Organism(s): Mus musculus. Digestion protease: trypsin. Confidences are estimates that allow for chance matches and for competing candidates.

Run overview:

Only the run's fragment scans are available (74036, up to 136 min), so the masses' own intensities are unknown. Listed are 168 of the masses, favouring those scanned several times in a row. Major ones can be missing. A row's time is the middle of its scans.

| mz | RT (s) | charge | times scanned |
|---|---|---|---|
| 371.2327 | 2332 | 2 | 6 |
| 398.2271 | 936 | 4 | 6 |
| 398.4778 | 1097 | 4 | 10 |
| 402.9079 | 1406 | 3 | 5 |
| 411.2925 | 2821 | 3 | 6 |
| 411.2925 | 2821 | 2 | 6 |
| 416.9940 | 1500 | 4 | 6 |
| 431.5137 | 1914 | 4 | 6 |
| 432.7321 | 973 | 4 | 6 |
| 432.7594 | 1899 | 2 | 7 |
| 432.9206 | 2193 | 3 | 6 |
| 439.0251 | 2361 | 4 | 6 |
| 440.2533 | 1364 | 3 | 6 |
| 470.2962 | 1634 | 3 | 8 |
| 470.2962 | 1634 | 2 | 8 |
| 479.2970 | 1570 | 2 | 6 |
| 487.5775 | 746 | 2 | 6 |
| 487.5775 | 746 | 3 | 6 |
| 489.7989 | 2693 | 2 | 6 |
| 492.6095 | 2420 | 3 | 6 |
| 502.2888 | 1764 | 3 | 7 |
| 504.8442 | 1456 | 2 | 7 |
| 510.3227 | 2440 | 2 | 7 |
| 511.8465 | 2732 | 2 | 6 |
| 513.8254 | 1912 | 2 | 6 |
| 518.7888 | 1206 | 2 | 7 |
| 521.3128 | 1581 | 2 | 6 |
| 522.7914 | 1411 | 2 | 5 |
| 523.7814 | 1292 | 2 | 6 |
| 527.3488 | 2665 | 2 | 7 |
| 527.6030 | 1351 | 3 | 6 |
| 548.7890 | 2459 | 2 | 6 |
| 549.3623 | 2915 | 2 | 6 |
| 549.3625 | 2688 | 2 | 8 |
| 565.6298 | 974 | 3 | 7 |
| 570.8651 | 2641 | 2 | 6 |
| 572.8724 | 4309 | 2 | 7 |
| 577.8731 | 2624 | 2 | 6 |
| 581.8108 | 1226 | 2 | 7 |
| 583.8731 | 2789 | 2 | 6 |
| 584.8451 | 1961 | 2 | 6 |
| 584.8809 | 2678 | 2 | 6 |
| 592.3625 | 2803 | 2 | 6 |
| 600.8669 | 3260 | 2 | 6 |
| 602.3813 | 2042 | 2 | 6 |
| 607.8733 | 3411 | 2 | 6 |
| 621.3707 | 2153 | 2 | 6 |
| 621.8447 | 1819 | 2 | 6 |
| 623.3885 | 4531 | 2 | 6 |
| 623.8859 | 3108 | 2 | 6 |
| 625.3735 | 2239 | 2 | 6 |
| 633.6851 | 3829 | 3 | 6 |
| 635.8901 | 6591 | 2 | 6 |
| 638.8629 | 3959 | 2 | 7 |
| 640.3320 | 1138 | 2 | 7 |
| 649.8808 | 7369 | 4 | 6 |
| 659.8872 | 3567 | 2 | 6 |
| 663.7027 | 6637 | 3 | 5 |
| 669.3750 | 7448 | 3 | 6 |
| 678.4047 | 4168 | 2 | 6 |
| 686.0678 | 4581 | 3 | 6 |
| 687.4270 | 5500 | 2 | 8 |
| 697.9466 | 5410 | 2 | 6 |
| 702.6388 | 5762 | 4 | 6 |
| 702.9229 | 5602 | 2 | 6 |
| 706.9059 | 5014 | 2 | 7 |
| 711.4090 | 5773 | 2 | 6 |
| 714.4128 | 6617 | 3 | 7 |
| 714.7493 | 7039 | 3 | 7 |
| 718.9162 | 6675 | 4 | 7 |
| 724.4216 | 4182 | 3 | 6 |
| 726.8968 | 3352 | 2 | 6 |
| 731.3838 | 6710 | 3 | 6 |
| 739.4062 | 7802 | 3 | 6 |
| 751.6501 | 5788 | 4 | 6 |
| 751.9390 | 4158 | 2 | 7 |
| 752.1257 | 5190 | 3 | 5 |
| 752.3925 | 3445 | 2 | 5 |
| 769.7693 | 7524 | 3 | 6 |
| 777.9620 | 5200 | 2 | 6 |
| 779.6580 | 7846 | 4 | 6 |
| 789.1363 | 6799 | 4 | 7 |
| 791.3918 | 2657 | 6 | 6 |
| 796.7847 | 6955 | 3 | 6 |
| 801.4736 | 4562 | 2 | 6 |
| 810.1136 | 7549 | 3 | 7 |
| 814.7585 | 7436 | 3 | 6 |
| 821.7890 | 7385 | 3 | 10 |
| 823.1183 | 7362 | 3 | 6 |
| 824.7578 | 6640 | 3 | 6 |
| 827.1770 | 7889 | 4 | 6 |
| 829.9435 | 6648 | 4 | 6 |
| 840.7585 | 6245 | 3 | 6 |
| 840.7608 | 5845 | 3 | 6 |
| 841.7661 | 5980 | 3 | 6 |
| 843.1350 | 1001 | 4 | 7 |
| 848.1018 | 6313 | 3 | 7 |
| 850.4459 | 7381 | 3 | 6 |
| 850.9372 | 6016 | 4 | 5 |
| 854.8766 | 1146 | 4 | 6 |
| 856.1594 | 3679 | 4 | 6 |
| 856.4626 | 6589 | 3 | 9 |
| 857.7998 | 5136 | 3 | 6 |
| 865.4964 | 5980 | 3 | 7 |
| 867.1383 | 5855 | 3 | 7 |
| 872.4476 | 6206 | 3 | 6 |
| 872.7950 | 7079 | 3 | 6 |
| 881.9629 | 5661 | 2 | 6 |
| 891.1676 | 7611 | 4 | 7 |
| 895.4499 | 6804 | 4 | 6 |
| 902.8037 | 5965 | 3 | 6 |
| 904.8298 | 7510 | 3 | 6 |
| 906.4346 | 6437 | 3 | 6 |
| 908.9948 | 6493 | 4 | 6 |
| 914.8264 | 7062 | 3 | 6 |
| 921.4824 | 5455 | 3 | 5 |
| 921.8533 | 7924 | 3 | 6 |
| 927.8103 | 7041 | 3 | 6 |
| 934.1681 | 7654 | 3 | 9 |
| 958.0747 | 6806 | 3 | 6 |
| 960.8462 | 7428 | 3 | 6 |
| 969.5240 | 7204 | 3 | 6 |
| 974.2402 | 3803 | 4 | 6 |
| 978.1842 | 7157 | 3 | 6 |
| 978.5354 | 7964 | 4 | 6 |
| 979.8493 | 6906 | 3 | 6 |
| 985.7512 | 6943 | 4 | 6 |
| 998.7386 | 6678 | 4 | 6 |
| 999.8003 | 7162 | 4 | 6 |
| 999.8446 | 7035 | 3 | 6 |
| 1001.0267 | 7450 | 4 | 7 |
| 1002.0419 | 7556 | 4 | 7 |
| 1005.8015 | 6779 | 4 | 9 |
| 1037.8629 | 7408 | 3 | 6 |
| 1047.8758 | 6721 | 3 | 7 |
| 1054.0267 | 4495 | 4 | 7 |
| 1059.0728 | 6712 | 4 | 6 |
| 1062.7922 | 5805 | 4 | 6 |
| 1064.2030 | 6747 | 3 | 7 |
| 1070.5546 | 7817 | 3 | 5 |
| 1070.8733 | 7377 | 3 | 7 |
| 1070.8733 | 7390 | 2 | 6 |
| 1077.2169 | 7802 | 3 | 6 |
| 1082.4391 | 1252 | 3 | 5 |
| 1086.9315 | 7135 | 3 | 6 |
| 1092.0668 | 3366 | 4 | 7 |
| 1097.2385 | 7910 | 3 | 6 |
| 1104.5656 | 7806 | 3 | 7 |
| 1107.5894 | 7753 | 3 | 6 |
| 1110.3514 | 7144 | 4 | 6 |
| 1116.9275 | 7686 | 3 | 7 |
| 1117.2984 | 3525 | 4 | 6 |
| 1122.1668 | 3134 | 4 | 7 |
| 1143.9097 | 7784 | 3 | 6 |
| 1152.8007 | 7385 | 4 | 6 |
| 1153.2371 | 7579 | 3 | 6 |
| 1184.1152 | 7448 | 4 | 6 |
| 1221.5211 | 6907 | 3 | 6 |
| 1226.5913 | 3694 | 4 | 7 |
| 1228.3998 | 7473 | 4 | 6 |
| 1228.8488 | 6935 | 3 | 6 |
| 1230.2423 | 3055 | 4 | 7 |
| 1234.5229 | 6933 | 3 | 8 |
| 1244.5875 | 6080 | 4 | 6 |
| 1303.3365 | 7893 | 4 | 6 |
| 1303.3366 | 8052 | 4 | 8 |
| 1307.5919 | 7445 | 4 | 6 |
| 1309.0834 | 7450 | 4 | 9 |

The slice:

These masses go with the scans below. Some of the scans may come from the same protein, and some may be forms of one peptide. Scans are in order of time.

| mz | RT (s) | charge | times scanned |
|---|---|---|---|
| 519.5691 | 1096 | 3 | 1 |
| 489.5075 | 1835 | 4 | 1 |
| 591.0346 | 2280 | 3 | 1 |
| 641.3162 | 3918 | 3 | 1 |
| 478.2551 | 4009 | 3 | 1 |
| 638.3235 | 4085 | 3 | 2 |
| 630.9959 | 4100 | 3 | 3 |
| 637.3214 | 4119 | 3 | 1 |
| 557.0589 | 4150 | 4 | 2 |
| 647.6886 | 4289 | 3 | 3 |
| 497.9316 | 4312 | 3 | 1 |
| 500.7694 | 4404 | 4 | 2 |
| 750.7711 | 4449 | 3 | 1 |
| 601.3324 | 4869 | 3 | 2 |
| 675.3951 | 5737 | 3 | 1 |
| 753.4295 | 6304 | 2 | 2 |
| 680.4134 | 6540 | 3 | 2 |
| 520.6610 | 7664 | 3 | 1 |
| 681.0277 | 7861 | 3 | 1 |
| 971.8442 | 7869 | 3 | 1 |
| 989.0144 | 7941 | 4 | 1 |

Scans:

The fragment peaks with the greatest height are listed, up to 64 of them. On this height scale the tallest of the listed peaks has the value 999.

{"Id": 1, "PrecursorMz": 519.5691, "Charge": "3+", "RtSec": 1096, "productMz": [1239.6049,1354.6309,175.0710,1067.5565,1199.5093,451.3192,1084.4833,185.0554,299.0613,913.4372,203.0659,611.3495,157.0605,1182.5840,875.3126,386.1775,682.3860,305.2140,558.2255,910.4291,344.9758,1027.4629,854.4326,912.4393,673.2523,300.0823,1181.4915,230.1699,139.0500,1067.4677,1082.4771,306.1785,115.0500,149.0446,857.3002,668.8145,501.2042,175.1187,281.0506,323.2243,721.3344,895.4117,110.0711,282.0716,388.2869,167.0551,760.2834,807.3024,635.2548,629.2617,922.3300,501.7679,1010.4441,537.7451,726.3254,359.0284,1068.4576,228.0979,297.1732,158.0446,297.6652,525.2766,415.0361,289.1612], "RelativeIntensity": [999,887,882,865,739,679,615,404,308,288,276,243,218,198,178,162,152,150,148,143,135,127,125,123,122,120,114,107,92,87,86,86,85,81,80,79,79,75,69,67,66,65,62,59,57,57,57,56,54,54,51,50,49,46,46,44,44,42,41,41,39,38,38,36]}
Potential peptides: {"DSDGDGRGDAC(cam)K(tmtpro)": 0.99}
From: Thrombospondin-1 (Thbs1, P35441)
Ions assigned: {"175.0710": "a2", "185.0554": "b2-H2O", "203.0659": "b2", "297.6652": "y2-NH3^2+", "300.0823": "b3-H2O", "305.2140": "tag ion", "306.1785": "y2^2+", "386.1775": "internal-GDGR", "451.3192": "y1", "525.2766": "y7-H2O^2+", "611.3495": "y2", "668.8145": "y10-H2O^2+", "682.3860": "y3", "721.3344": "y11^2+", "760.2834": "b8", "854.4326": "y5", "857.3002": "b9-H2O", "875.3126": "b9", "1067.5565": "y7", "1182.5840": "y8", "1239.6049": "y9", "1354.6309": "y10"}

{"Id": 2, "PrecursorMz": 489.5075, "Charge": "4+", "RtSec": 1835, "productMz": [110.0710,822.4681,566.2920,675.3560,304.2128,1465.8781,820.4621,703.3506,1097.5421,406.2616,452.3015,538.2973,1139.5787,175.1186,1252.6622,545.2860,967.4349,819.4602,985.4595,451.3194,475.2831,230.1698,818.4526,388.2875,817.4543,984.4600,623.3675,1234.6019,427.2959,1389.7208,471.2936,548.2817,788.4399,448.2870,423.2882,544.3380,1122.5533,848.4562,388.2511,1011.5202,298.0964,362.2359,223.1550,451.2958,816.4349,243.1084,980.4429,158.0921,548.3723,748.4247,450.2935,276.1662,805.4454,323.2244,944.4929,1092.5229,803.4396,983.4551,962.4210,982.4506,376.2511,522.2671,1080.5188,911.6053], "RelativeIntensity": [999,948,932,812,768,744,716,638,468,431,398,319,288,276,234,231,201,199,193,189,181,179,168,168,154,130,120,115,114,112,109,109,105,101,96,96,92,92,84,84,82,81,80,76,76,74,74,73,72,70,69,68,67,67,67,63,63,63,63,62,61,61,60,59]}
Potential peptides: {"(tmtpro)-TC(cam)HIQEC(cam)DK(tmtpro)R": 0.99}
From: Thrombospondin-1 (Thbs1, P35441)
Ions assigned: {"110.0710": "Imm-H", "158.0921": "y1-NH3", "175.1186": "y1", "298.0964": "internal-C(cam)H", "304.2128": "y2^2+", "406.2616": "b1", "538.2973": "a2", "548.2817": "b2-H2O", "566.2920": "b2", "675.3560": "a3", "703.3506": "b3", "788.4399": "a4", "816.4349": "b4", "944.4929": "b5", "1011.5202": "y5", "1122.5533": "y6-NH3", "1139.5787": "y6", "1252.6622": "y7", "1389.7208": "y8"}

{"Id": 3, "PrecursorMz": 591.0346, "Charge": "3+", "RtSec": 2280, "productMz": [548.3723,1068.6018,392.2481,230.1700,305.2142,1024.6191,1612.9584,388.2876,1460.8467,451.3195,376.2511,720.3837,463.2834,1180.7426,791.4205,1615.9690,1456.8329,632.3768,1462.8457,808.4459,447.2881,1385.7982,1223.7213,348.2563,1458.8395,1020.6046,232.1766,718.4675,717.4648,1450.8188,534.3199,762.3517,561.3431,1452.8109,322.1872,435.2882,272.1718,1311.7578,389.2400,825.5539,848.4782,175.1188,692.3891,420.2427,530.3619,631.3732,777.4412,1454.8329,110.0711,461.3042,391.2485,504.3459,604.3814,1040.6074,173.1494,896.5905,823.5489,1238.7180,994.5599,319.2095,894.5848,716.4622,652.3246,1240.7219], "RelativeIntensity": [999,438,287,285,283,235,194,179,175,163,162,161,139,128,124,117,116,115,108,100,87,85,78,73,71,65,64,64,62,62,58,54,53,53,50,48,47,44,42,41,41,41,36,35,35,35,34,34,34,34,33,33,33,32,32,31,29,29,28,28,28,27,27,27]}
Potential peptides: {"(tmtpro)-AASGEAK(tmtpro)PK(tmtpro)": 0.99}
From: Histone H1.3 (H1-3, P43277) (or a close relative)
Ions assigned: {"305.2142": "tag ion", "348.2563": "a1", "376.2511": "b1", "447.2881": "b2", "451.3195": "y1", "530.3619": "y2-H2O", "534.3199": "b3", "548.3723": "y2", "692.3891": "a5", "720.3837": "b5", "791.4205": "b6", "1180.7426": "y5", "1223.7213": "b7"}

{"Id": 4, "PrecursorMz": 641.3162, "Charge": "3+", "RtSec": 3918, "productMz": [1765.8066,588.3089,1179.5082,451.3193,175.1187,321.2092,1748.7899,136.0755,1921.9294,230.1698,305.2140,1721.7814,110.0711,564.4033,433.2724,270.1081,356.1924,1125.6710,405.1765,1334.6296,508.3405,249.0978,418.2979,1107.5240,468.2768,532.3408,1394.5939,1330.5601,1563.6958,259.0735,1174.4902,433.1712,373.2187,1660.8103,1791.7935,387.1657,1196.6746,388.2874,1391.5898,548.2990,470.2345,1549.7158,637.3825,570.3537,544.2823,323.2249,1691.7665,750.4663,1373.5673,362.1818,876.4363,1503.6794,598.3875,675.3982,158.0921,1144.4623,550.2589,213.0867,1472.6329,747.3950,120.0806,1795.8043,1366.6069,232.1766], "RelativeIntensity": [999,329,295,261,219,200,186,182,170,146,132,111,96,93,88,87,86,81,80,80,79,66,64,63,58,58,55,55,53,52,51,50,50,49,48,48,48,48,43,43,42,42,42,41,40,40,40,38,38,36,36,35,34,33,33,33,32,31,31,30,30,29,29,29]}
Potential peptides: {"(tmtpro)-QVTQSYWDTNPTR plus a sodium ion in place of a proton (+21.982 Da), site not determined": 0.40, "other": 0.60}
From: Thrombospondin-1 (Thbs1, P35441), if the peptide is right
Ions assigned: {"136.0755": "Imm-Y", "158.0921": "y1-NH3", "175.1187": "y1", "305.2140": "tag ion", "356.1924": "y3-NH3", "373.2187": "y3", "433.2724": "b1", "470.2345": "y4-NH3", "532.3408": "b2", "588.3089": "y5", "1144.4623": "y9-NH3", "1334.6296": "b8", "1373.5673": "y11-NH3", "1472.6329": "y12-NH3", "1549.7158": "b10", "1921.9294": "prec"}

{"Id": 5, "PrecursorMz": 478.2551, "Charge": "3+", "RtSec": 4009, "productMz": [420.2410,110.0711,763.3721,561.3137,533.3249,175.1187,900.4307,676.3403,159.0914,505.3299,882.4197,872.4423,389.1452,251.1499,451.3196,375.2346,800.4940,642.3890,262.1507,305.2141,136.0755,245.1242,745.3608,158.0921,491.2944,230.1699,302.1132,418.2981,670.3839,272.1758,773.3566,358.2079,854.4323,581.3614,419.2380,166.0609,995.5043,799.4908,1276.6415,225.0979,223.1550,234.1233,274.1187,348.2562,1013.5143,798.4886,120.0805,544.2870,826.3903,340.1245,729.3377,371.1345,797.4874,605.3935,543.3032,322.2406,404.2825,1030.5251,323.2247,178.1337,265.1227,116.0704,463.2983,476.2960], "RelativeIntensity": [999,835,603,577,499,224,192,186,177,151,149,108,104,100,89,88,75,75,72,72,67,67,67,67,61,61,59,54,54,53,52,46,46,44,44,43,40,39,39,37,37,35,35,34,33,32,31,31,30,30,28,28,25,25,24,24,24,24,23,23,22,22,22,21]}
Potential peptides: {"(tmtpro)-DLHSDWLSR": 0.99}
From: N(4)-(beta-N-acetylglucosaminyl)-L-asparaginase (Aga, Q64191)
Ions assigned: {"110.0711": "Imm-H", "158.0921": "y1-NH3", "159.0914": "Imm-W", "175.1187": "y1", "223.1550": "internal-LH-CO", "225.0979": "internal-HS", "245.1242": "y2-NH3", "251.1499": "internal-LH", "262.1507": "y2", "274.1187": "internal-DW-CO", "302.1132": "internal-DW", "305.2141": "tag ion", "340.1245": "internal-HSD", "358.2079": "y3-NH3", "371.1345": "internal-SDW-H2O", "375.2346": "y3", "389.1452": "internal-SDW", "420.2410": "b1", "505.3299": "a2", "533.3249": "b2", "543.3032": "y4-H2O", "544.2870": "y4-NH3", "561.3137": "y4", "642.3890": "a3", "670.3839": "b3", "676.3403": "y5", "745.3608": "y6-H2O", "763.3721": "y6", "854.4323": "b5-H2O", "872.4423": "b5", "882.4197": "y7-H2O", "900.4307": "y7", "995.5043": "y8-H2O", "1013.5143": "y8"}

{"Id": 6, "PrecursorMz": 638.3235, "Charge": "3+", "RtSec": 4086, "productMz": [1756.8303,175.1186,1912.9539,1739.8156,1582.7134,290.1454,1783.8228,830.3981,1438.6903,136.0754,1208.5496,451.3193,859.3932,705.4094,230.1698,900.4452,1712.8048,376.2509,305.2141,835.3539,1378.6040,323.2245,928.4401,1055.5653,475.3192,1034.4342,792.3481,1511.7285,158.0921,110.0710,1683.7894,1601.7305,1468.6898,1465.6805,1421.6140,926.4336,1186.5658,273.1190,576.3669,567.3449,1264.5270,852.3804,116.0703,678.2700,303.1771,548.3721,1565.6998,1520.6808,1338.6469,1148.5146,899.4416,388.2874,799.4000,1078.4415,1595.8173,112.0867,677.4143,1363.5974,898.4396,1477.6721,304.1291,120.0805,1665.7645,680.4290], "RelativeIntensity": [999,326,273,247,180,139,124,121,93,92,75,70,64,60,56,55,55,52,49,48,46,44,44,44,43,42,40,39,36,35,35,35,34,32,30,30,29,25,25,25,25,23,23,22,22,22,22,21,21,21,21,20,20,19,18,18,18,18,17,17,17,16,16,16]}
Potential peptides: {"(tmtpro)-AVTELNEPLSNEDR + a sodium ion in place of a proton (+21.982 Da) (site open)": 0.90}
From: 14-3-3 protein eta (Ywhah, P68510)
Ions assigned: {"112.0867": "Imm-R-NH3", "158.0921": "y1-NH3", "175.1186": "y1", "273.1190": "y2-NH3", "290.1454": "y2", "305.2141": "tag ion", "376.2509": "b1", "475.3192": "b2", "548.3721": "a3", "576.3669": "b3", "677.4143": "a4", "705.4094": "b4", "830.3981": "y7", "1078.4415": "y9-NH3", "1208.5496": "y10", "1421.6140": "y12-NH3", "1520.6808": "y13-NH3", "1912.9539": "prec"}

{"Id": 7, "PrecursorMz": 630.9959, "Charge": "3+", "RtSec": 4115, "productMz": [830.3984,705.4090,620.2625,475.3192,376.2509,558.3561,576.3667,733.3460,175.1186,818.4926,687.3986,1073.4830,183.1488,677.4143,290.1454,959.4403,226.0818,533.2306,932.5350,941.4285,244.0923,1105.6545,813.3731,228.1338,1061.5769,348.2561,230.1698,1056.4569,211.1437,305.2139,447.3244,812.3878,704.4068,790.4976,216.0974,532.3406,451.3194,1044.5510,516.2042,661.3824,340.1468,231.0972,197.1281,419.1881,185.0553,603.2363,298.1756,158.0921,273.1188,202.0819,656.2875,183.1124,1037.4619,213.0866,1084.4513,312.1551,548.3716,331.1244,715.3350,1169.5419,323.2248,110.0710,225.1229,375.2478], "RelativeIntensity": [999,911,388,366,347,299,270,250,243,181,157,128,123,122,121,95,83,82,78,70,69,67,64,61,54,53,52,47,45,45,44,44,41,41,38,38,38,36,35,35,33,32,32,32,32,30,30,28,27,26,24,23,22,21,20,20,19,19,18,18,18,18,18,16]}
Relative to scan 6, this peptide measures about 21.98 Da lighter. Shared peaks include scan 6's b1, b2, b3, b4, y1, y2 and y7.
Potential peptides: {"(tmtpro)-AVTELNEPLSNEDR": 0.99}
From: 14-3-3 protein eta (Ywhah, P68510)
Ions assigned: {"158.0921": "y1-NH3", "175.1186": "y1", "183.1488": "internal-PL-CO", "202.0819": "internal-SN", "211.1437": "internal-PL", "213.0866": "internal-TE-H2O", "216.0974": "internal-NE-CO", "226.0818": "internal-NE-H2O", "228.1338": "internal-LN", "231.0972": "internal-TE", "244.0923": "internal-NE", "273.1188": "y2-NH3", "290.1454": "y2", "298.1756": "internal-PLS", "305.2139": "tag ion", "331.1244": "internal-SNE", "348.2561": "a1", "376.2509": "b1", "419.1881": "y3", "447.3244": "a2", "475.3192": "b2", "516.2042": "y4-NH3", "533.2306": "y4", "548.3716": "a3", "558.3561": "b3-H2O", "576.3667": "b3", "603.2363": "y5-NH3", "620.2625": "y5", "656.2875": "internal-PLSNED", "677.4143": "a4", "687.3986": "b4-H2O", "705.4090": "b4", "715.3350": "y6-H2O", "733.3460": "y6", "790.4976": "a5", "812.3878": "y7-H2O", "813.3731": "y7-NH3", "818.4926": "b5", "830.3984": "y7", "932.5350": "b6", "941.4285": "y8-H2O", "959.4403": "y8", "1044.5510": "b7-NH3", "1056.4569": "y9-NH3", "1061.5769": "b7", "1073.4830": "y9", "1169.5419": "y10-NH3"}

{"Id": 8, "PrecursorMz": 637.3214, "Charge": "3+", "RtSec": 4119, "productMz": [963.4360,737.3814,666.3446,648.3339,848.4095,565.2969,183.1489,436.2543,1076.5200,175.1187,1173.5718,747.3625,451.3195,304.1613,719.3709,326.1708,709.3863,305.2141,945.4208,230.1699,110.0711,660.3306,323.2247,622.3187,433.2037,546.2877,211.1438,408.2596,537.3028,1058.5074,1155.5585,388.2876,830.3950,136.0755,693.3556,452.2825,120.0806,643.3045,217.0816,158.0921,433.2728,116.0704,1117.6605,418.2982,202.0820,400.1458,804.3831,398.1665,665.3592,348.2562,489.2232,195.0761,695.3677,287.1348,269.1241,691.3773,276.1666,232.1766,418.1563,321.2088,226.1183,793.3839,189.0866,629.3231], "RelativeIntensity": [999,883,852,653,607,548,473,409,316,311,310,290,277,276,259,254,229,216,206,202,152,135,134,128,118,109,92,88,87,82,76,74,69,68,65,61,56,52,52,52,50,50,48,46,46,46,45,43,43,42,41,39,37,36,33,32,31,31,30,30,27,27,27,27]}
Potential peptides: {"(tmtpro)-METAPIDTSNIEER": 0.99}
From: Exosome complex component RRP45 (Exosc9, Q9JHI7)
Ions assigned: {"158.0921": "y1-NH3", "175.1187": "y1", "183.1489": "internal-PI-CO", "189.0866": "internal-TS", "202.0820": "internal-SN", "211.1438": "internal-PI", "217.0816": "internal-DT", "287.1348": "y2-NH3", "304.1613": "y2", "305.2141": "tag ion", "326.1708": "internal-PID", "408.2596": "a1", "418.1563": "internal-DTSN", "433.2037": "y3", "436.2543": "b1", "537.3028": "a2", "546.2877": "y4", "565.2969": "b2", "643.3045": "y5-NH3", "648.3339": "b3-H2O", "660.3306": "y5", "666.3446": "b3", "709.3863": "a4", "719.3709": "b4-H2O", "737.3814": "b4", "747.3625": "y6", "830.3950": "y7-H2O", "848.4095": "y7", "945.4208": "y8-H2O", "963.4360": "y8", "1058.5074": "y9-H2O", "1076.5200": "y9", "1155.5585": "y10-H2O", "1173.5718": "y10"}

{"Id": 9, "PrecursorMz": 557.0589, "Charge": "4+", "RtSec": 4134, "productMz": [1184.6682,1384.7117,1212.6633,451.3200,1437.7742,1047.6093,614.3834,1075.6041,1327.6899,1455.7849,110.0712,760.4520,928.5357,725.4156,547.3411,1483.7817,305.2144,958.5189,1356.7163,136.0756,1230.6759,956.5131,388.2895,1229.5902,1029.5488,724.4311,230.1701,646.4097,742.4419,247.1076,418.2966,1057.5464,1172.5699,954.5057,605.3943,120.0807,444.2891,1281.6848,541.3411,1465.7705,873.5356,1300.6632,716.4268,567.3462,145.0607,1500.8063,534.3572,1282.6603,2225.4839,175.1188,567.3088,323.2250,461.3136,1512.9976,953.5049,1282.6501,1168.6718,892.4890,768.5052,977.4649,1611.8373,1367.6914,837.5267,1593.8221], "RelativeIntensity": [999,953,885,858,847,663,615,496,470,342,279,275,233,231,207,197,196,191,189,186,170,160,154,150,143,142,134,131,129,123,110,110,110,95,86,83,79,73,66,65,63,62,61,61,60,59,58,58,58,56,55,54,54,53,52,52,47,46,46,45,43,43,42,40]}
Potential peptides: {"(tmtpro)-RPPLC(cam)FHN(deam)GVQYK(tmtpro)": 0.95}
From: Thrombospondin-1 (Thbs1, P35441)
Ions assigned: {"110.0712": "Imm-H", "120.0807": "Imm-F", "136.0756": "Imm-Y", "305.2144": "tag ion", "451.3200": "y1", "461.3136": "b1", "541.3411": "b2-NH3", "614.3834": "y2", "724.4311": "y3-H2O", "725.4156": "y3-NH3", "742.4419": "y3", "768.5052": "b4", "928.5357": "b5", "1047.6093": "a6", "1075.6041": "b6", "1184.6682": "a7", "1212.6633": "b7", "1327.6899": "b8", "1356.7163": "a9", "1367.6914": "b9-NH3", "1384.7117": "b9", "1455.7849": "a10", "1465.7705": "b10-H2O", "1483.7817": "b10", "1593.8221": "b11-H2O", "1611.8373": "b11"}

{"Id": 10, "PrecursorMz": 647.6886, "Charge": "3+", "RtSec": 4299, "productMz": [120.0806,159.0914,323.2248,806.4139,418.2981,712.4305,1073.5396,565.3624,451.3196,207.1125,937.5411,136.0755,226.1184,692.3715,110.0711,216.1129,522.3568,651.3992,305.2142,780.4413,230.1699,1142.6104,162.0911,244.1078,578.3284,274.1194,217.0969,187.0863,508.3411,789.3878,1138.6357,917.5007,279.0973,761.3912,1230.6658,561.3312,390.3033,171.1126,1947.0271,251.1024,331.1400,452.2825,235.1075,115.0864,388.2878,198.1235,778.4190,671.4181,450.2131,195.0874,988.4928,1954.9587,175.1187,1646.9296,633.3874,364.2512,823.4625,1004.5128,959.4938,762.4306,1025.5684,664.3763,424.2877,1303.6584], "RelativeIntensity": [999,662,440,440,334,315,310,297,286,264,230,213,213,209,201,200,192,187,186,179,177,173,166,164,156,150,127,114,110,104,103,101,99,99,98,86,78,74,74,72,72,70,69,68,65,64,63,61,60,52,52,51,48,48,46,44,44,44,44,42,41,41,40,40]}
Potential peptides: {"(tmtpro)-LC(cam)NNPTPQFGGK(tmtpro)": 0.99}
From: Thrombospondin-1 (Thbs1, P35441)
Ions assigned: {"120.0806": "Imm-F", "305.2142": "tag ion", "390.3033": "a1", "418.2981": "b1", "451.3196": "y1", "508.3411": "y2", "565.3624": "y3", "578.3284": "b2", "664.3763": "a3", "692.3715": "b3", "712.4305": "y4", "778.4190": "a4", "789.3878": "b4-NH3", "806.4139": "b4", "823.4625": "y5-NH3", "937.5411": "y6", "1004.5128": "b6"}

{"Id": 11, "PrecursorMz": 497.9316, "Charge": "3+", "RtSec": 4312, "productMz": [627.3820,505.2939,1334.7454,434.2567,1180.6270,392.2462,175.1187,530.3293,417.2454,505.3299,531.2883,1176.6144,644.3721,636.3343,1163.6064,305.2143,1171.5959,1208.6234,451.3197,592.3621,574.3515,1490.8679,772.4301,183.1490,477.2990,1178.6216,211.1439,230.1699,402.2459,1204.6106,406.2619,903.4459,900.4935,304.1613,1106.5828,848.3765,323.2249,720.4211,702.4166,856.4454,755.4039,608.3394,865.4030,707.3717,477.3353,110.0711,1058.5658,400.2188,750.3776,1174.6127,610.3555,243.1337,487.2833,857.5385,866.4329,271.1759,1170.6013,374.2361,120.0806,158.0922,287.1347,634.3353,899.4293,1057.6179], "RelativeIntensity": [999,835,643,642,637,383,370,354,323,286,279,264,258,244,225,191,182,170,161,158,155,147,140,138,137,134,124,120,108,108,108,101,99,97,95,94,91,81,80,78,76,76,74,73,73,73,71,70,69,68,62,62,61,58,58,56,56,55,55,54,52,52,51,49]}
Potential peptides: {"(tmtpro)-EAMNDPLLER": 0.99}
From: ATP-dependent RNA helicase DHX15 (Dhx15, O35286)
Ions assigned: {"158.0922": "y1-NH3", "175.1187": "y1", "183.1490": "internal-PL-CO", "211.1439": "internal-PL", "243.1337": "internal-LE", "287.1347": "y2-NH3", "304.1613": "y2", "305.2143": "tag ion", "400.2188": "y3-NH3", "406.2619": "a1", "417.2454": "y3", "434.2567": "b1", "477.2990": "a2", "487.2833": "b2-H2O", "505.2939": "b2", "530.3293": "y4", "608.3394": "a3", "610.3555": "y5-NH3", "627.3820": "y5", "636.3343": "b3", "750.3776": "b4", "848.3765": "b5-NH3", "856.4454": "y7", "865.4030": "b5", "1171.5959": "b8-NH3"}

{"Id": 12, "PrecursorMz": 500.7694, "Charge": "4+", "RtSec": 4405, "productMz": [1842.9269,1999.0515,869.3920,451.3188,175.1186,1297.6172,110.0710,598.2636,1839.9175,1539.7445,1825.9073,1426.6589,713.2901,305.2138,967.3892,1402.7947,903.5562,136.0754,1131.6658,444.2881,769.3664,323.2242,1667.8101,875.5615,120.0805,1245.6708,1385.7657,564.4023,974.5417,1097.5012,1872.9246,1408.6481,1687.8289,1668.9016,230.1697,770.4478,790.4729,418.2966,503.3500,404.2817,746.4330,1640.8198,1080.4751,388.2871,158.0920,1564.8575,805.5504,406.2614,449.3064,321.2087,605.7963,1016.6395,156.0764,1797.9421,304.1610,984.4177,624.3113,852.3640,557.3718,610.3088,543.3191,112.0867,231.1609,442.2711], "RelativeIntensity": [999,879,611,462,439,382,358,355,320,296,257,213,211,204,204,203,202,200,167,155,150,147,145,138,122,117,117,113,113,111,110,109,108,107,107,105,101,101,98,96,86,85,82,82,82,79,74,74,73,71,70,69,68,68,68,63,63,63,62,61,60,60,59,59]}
Potential peptides: {"(tmtpro)-RIESLIDRDYMER": 0.99}
From: Cullin-4B (Cul4b, A2A432) (or a close relative)
Ions assigned: {"112.0867": "Imm-R-NH3", "136.0754": "Imm-Y", "158.0920": "y1-NH3", "175.1186": "y1", "231.1609": "b1^2+", "304.1610": "y2", "305.2138": "tag ion", "557.3718": "b2-NH3", "598.2636": "y4", "605.7963": "y9^2+", "713.2901": "y5", "790.4729": "b4", "852.3640": "y6-NH3", "869.3920": "y6", "875.5615": "a5", "903.5562": "b5", "967.3892": "y7-NH3", "984.4177": "y7", "1016.6395": "b6", "1080.4751": "y8-NH3", "1097.5012": "y8", "1131.6658": "b7", "1297.6172": "y10", "1385.7657": "b9-NH3", "1402.7947": "b9", "1408.6481": "y11-H2O", "1426.6589": "y11", "1539.7445": "y12"}

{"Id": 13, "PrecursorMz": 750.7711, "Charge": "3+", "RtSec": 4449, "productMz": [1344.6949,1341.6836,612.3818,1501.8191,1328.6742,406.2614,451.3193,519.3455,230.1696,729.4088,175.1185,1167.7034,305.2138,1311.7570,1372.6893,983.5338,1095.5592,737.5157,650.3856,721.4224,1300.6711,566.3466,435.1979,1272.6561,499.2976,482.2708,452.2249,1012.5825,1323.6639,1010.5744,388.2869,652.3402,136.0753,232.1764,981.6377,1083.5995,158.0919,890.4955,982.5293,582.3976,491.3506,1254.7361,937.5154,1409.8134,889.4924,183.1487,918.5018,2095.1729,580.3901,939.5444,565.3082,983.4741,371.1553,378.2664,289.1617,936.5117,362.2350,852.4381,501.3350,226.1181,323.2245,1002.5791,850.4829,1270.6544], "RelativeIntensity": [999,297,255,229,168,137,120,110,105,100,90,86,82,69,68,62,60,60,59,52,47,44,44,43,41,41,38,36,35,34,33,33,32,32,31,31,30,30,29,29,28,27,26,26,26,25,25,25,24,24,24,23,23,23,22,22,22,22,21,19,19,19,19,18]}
Potential peptides: {"(tmtpro)-K(tmtpro)IMADSGPIYDK(tmtpro)": 0.90}
From: Thrombospondin-1 (Thbs1, P35441)
Ions assigned: {"136.0753": "Imm-Y", "305.2138": "tag ion", "451.3193": "y1", "566.3466": "y2", "729.4088": "y3", "737.5157": "b1", "939.5444": "y5", "981.6377": "b3", "1083.5995": "y7", "1167.7034": "b5", "1254.7361": "b6", "1311.7570": "b7"}

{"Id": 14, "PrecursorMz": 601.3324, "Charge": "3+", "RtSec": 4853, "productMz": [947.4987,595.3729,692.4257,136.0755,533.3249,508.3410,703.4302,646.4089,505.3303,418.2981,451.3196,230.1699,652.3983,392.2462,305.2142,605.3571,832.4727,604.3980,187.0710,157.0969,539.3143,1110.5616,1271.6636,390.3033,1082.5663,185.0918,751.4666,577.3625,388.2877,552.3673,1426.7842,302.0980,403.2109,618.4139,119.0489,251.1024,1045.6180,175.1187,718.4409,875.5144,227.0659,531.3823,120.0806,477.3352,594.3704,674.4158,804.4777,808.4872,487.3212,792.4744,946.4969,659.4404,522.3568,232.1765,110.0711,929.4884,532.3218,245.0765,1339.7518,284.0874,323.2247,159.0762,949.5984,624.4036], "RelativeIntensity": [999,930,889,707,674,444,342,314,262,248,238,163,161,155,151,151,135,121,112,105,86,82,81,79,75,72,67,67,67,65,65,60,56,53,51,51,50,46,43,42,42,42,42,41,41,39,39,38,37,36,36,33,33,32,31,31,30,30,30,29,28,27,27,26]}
Potential peptides: {"(tmtpro)-LDLGEDYPSGK(tmtpro)": 0.99}
From: ATP-dependent RNA helicase DHX15 (Dhx15, O35286)
Ions assigned: {"136.0755": "Imm-Y", "157.0969": "internal-PS-CO", "159.0762": "internal-GE-CO", "185.0918": "internal-PS", "187.0710": "internal-GE", "227.0659": "internal-ED-H2O", "245.0765": "internal-ED", "284.0874": "internal-GED-H2O", "302.0980": "internal-GED", "305.2142": "tag ion", "390.3033": "a1", "418.2981": "b1", "451.3196": "y1", "505.3303": "a2", "508.3410": "y2", "533.3249": "b2", "577.3625": "y3-H2O", "595.3729": "y3", "618.4139": "a3", "646.4089": "b3", "674.4158": "y4-H2O", "692.4257": "y4", "703.4302": "b4", "804.4777": "a5", "832.4727": "b5", "929.4884": "b6-H2O", "947.4987": "b6", "1082.5663": "a7", "1110.5616": "b7"}

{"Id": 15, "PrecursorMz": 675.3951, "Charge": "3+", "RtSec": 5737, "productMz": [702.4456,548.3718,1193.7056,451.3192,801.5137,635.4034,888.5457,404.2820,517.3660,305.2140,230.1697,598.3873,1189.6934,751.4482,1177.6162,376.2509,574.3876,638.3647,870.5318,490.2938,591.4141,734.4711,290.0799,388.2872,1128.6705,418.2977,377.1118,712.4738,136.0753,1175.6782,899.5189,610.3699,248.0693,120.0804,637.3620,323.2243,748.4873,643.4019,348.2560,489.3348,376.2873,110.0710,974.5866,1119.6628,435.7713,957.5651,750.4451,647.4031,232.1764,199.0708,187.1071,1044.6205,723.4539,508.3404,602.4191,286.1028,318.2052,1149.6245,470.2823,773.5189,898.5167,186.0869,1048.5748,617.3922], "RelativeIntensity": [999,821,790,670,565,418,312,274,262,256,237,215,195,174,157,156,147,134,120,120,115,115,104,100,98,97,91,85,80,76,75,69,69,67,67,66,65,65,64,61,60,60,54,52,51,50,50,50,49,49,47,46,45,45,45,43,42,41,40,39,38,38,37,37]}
Potential peptides: {"(tmtpro)-VLGQVSC(cam)ELVSPK(tmtpro)": 0.99}
From: Exosome complex component RRP45 (Exosc9, Q9JHI7)
Ions assigned: {"186.0869": "internal-GQ", "187.1071": "internal-VS", "248.0693": "internal-SC(cam)", "290.0799": "internal-C(cam)E", "305.2140": "tag ion", "318.2052": "y3^2+", "376.2873": "a1", "377.1118": "internal-SC(cam)E", "404.2820": "b1", "451.3192": "y1", "517.3660": "b2", "548.3718": "y2", "574.3876": "b3", "617.3922": "y3-H2O", "635.4034": "y3", "702.4456": "b4", "734.4711": "y4", "773.5189": "a5", "801.5137": "b5", "870.5318": "b6-H2O", "888.5457": "b6", "1048.5748": "b7", "1149.6245": "a8", "1177.6162": "b8"}

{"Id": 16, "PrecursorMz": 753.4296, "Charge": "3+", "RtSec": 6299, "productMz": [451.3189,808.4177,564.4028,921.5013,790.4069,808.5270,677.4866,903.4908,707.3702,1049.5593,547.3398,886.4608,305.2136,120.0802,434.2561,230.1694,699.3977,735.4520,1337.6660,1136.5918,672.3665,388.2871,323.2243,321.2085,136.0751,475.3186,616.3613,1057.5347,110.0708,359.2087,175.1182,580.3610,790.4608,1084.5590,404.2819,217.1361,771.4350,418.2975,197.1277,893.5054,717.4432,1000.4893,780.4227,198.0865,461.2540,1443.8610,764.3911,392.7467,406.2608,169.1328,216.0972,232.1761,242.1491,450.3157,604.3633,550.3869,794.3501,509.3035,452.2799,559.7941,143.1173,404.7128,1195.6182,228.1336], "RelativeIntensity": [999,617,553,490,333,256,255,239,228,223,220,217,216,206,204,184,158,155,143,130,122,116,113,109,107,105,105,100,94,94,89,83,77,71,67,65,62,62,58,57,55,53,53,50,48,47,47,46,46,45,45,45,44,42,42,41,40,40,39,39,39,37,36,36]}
Potential peptides: {"(tmtpro)-EIC(cam)TIQSSGGIMLLK(tmtpro)": 0.99}
From: Exosome complex component RRP45 (Exosc9, Q9JHI7)
Ions assigned: {"198.0865": "internal-QS-H2O", "216.0972": "internal-QS", "228.1336": "internal-GGI", "242.1491": "internal-IQ", "305.2136": "tag ion", "406.2608": "a1", "434.2561": "b1", "451.3189": "y1", "547.3398": "b2", "564.4028": "y2", "677.4866": "y3", "707.3702": "b3", "780.4227": "a4", "790.4069": "b4-H2O", "808.4177": "b4", "808.5270": "y4", "893.5054": "a5", "903.4908": "b5-H2O", "921.5013": "b5", "1049.5593": "b6", "1136.5918": "b7", "1337.6660": "b10"}

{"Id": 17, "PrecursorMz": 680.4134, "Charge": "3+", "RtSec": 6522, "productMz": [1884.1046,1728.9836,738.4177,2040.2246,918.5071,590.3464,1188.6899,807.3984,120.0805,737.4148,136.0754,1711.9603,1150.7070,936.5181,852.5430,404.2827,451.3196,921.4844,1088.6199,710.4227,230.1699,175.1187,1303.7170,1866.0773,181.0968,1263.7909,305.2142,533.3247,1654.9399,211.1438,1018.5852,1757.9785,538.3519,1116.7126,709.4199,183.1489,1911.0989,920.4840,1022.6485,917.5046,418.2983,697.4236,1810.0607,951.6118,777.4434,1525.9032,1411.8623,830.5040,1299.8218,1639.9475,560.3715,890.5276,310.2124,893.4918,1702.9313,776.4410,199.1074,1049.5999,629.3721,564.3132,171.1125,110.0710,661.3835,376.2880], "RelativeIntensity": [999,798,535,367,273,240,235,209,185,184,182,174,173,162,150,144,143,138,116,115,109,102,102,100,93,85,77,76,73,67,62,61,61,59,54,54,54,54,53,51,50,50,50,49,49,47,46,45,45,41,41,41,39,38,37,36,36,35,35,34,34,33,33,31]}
Potential peptides: {"(tmtpro)-K(tmtpro)DVAQIFNNILR": 0.90}
From: Calcium-binding protein 39 (Cab39, Q06138)
Ions assigned: {"120.0805": "Imm-F", "175.1187": "y1", "305.2142": "tag ion", "629.3721": "y5", "697.4236": "b7-NH3^2+", "776.4410": "y6", "852.5430": "b2", "951.6118": "b3", "1022.6485": "b4", "1088.6199": "y9", "1150.7070": "b5", "1263.7909": "b6"}

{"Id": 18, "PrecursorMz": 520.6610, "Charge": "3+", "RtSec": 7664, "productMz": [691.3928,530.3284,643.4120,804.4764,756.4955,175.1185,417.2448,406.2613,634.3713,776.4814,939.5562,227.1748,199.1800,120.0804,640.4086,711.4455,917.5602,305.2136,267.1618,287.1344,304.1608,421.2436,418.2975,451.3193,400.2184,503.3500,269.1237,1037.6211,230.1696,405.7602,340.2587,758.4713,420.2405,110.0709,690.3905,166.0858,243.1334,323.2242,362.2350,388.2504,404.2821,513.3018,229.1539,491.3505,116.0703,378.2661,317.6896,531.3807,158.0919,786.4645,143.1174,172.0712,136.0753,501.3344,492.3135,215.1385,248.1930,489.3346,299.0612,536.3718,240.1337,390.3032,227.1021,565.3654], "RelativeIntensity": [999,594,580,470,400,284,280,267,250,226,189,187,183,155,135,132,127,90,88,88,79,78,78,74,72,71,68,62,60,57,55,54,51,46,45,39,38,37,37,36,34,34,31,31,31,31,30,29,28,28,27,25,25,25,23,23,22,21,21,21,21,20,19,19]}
Potential peptides: {"(tmtpro)-TIDGILLLIER": 0.99}
From: Cullin-4B (Cul4b, A2A432)
Ions assigned: {"158.0919": "y1-NH3", "175.1185": "y1", "199.1800": "internal-IL-CO", "215.1385": "internal-IE-CO", "227.1748": "internal-IL", "243.1334": "internal-IE", "287.1344": "y2-NH3", "304.1608": "y2", "305.2136": "tag ion", "340.2587": "internal-ILL", "378.2661": "a1", "400.2184": "y3-NH3", "406.2613": "b1", "417.2448": "y3", "491.3505": "a2", "501.3344": "b2-H2O", "513.3018": "y4-NH3", "530.3284": "y4", "634.3713": "b3", "643.4120": "y5", "691.3928": "b4", "756.4955": "y6", "776.4814": "a5", "786.4645": "b5-H2O", "804.4764": "b5", "917.5602": "b6"}

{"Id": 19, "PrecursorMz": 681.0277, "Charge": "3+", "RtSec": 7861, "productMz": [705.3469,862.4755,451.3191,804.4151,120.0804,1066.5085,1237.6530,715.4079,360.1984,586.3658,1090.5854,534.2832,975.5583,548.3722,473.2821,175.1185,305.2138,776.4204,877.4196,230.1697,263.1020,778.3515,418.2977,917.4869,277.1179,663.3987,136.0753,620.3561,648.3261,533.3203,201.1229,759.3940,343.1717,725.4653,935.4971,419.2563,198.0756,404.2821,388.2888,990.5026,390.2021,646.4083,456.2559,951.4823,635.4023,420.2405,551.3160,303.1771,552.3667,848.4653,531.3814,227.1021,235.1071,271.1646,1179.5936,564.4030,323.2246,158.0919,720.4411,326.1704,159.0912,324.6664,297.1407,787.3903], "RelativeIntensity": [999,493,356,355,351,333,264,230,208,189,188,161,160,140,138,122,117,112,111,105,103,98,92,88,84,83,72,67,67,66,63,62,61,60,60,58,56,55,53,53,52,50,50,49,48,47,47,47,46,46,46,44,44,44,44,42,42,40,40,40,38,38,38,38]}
Potential peptides: {"(tmtpro)-GGDNGVFDIFELIGGAR": 0.99}
From: Thrombospondin-1 (Thbs1, P35441)
Ions assigned: {"120.0804": "Imm-F", "158.0919": "y1-NH3", "175.1185": "y1", "235.1071": "internal-FD-CO", "263.1020": "internal-FD", "277.1179": "internal-FE", "303.1771": "y3", "305.2138": "tag ion", "343.1717": "y4-NH3", "360.1984": "y4", "390.2021": "internal-IFE", "419.2563": "b2", "456.2559": "y5-NH3", "473.2821": "y5", "534.2832": "b3", "586.3658": "y6", "648.3261": "b4", "705.3469": "b5", "715.4079": "y7", "776.4204": "a6", "787.3903": "b6-NH3", "804.4151": "b6", "862.4755": "y8", "951.4823": "b7", "975.5583": "y9", "1066.5085": "b8", "1090.5854": "y10", "1179.5936": "b9", "1237.6530": "y11"}

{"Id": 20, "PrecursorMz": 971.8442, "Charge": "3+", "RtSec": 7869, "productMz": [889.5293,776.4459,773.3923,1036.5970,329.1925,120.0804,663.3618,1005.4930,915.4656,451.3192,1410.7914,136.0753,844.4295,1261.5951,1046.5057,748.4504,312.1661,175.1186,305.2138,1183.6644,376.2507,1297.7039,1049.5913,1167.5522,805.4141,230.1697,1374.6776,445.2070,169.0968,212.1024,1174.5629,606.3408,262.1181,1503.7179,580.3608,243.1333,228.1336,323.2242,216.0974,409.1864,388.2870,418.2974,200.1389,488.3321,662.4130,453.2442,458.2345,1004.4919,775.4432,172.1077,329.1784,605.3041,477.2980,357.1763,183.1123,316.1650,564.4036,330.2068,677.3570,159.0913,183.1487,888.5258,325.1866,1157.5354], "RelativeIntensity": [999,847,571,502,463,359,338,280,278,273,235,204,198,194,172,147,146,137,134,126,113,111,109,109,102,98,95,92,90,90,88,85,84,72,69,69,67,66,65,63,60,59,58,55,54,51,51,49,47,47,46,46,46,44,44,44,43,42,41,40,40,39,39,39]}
Potential peptides: {"(tmtpro)-ATEGILFFNLELSQMAAPAFEPGR": 0.99}
From: Exosome complex component RRP45 (Exosc9, Q9JHI7)
Ions assigned: {"120.0804": "Imm-F", "169.0968": "internal-AP", "175.1186": "y1", "200.1389": "internal-NL-CO", "216.0974": "internal-SQ", "228.1336": "internal-NL", "243.1333": "internal-LE", "262.1181": "internal-FN", "305.2138": "tag ion", "312.1661": "y3-NH3", "316.1650": "internal-PAF", "329.1784": "internal-LSQ", "329.1925": "y3", "357.1763": "internal-NLE", "376.2507": "b1", "409.1864": "internal-FFN", "445.2070": "internal-PAFE", "458.2345": "y4", "477.2980": "b2", "605.3041": "y5", "606.3408": "b3", "663.3618": "b4", "748.4504": "a5", "773.3923": "y7", "776.4459": "b5", "844.4295": "y8", "889.5293": "b6", "915.4656": "y9", "1004.4919": "y18-NH3^2+", "1036.5970": "b7", "1046.5057": "y10", "1157.5354": "y11-NH3", "1174.5629": "y11", "1183.6644": "b8", "1261.5951": "y12", "1297.7039": "b9", "1374.6776": "y13", "1410.7914": "b10", "1503.7179": "y14"}

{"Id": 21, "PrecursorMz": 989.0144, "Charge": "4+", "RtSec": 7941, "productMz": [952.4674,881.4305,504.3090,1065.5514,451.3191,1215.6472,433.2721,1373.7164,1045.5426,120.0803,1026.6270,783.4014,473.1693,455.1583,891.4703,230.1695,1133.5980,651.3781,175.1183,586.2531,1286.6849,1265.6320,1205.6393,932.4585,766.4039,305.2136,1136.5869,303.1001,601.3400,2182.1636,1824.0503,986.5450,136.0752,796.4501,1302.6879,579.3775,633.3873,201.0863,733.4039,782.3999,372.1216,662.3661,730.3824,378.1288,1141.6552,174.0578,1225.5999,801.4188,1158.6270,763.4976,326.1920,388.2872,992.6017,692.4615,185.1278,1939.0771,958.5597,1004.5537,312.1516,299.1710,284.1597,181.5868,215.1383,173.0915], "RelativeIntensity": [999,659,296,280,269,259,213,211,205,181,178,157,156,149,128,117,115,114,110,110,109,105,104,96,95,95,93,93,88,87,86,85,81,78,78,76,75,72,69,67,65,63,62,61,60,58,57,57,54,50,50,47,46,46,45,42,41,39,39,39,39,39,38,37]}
Potential peptides: {"(tmtpro)-QAFDDAIAELDTLNEDSYK(tmtpro)DSTLIM(ox)QLLR": 0.90}
From: 14-3-3 protein eta (Ywhah, P68510)
Ions assigned: {"120.0803": "Imm-F", "136.0752": "Imm-Y", "173.0915": "internal-AE-CO", "175.1183": "y1", "185.1278": "internal-AI", "201.0863": "internal-AE", "215.1383": "internal-TL", "305.2136": "tag ion", "378.1288": "internal-FDD", "433.2721": "b1", "504.3090": "b2", "651.3781": "b3", "766.4039": "b4", "881.4305": "b5", "952.4674": "b6", "1026.6270": "y9-CH4SO", "1065.5514": "b7", "1136.5869": "b8", "1141.6552": "y10-CH4SO", "1265.6320": "b9", "1824.0503": "y13-CH4SO", "1939.0771": "y14-CH4SO", "2182.1636": "y16-CH4SO"}
Likely interfering peptide: (tmtpro)-EEVAGTLEAVQAIQNITQALQK(tmtpro)/3 at m/z 988.23, with y1 451.3191, y2 579.3775, b3 662.3661, y3 692.4615, b4 733.4039, y4 763.4976, b6 891.4703, y6 992.6017, b7 1004.5537, b8 1133.5980

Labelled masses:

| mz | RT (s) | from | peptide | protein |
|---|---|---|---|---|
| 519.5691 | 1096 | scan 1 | DSDGDGRGDAC(cam)K(tmtpro) | Thbs1 |
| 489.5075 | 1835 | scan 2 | (tmtpro)-TC(cam)HIQEC(cam)DK(tmtpro)R | Thbs1 |
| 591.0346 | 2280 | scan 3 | (tmtpro)-AASGEAK(tmtpro)PK(tmtpro) | H1-3 (or a close relative) |
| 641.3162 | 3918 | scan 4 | (tmtpro)-QVTQSYWDTNPTR and a sodium ion in place of a proton (+21.982 Da), position not fixed by the fragments (only a guess) | Thbs1, if the peptide is right |
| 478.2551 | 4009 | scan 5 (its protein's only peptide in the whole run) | (tmtpro)-DLHSDWLSR | Aga (rests on one peptide) |
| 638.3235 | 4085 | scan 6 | (tmtpro)-AVTELNEPLSNEDR with a sodium ion in place of a proton (+21.982 Da); the site is not settled | Ywhah |
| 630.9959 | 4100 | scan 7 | (tmtpro)-AVTELNEPLSNEDR | Ywhah |
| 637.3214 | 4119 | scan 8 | (tmtpro)-METAPIDTSNIEER | Exosc9 |
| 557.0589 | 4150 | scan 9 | (tmtpro)-RPPLC(cam)FHN(deam)GVQYK(tmtpro) | Thbs1 |
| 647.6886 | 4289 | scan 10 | (tmtpro)-LC(cam)NNPTPQFGGK(tmtpro) | Thbs1 |
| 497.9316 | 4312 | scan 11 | (tmtpro)-EAMNDPLLER | Dhx15 |
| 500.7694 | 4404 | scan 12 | (tmtpro)-RIESLIDRDYMER | Cul4b (or a close relative) |
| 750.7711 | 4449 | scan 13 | (tmtpro)-K(tmtpro)IMADSGPIYDK(tmtpro) | Thbs1 |
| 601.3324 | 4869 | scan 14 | (tmtpro)-LDLGEDYPSGK(tmtpro) | Dhx15 |
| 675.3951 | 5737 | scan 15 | (tmtpro)-VLGQVSC(cam)ELVSPK(tmtpro) | Exosc9 |
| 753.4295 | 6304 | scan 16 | (tmtpro)-EIC(cam)TIQSSGGIMLLK(tmtpro) | Exosc9 |
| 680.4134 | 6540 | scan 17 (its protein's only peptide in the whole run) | (tmtpro)-K(tmtpro)DVAQIFNNILR | Cab39 (rests on one peptide) |
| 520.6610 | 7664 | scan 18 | (tmtpro)-TIDGILLLIER | Cul4b |
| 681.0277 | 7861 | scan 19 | (tmtpro)-GGDNGVFDIFELIGGAR | Thbs1 |
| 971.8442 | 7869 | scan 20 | (tmtpro)-ATEGILFFNLELSQMAAPAFEPGR | Exosc9 |
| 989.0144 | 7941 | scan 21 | (tmtpro)-QAFDDAIAELDTLNEDSYK(tmtpro)DSTLIM(ox)QLLR | Ywhah |

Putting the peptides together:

- Scans 1, 2, 9, 10, 13 and 19: 6 peptides of Thrombospondin-1 (Thbs1, P35441). These scans cover residues 25-41, 314-326, 422-431, 518-529, 920-931 and 1130-1141 of its 1170 residues. Scan 4 may belong here too.
- Scans 6, 7 and 21: 2 peptides of 14-3-3 protein eta (Ywhah, P68510). These scans cover residues 29-42 and 199-227 of its 246 residues.
- Scans 8, 15, 16 and 20: 4 peptides of Exosome complex component RRP45 (Exosc9, Q9JHI7). These scans cover residues 55-67, 71-94, 230-244 and 298-311 of its 438 residues.
- Scans 11 and 14: 2 peptides of ATP-dependent RNA helicase DHX15 (Dhx15, O35286). These scans cover residues 7-17 and 244-253 of its 795 residues.
- Scans 12 and 18: 2 peptides of Cullin-4B (Cul4b, A2A432). These scans cover residues 403-413 and 946-958 of its 970 residues. 1 of the peptides could also come from a close relative.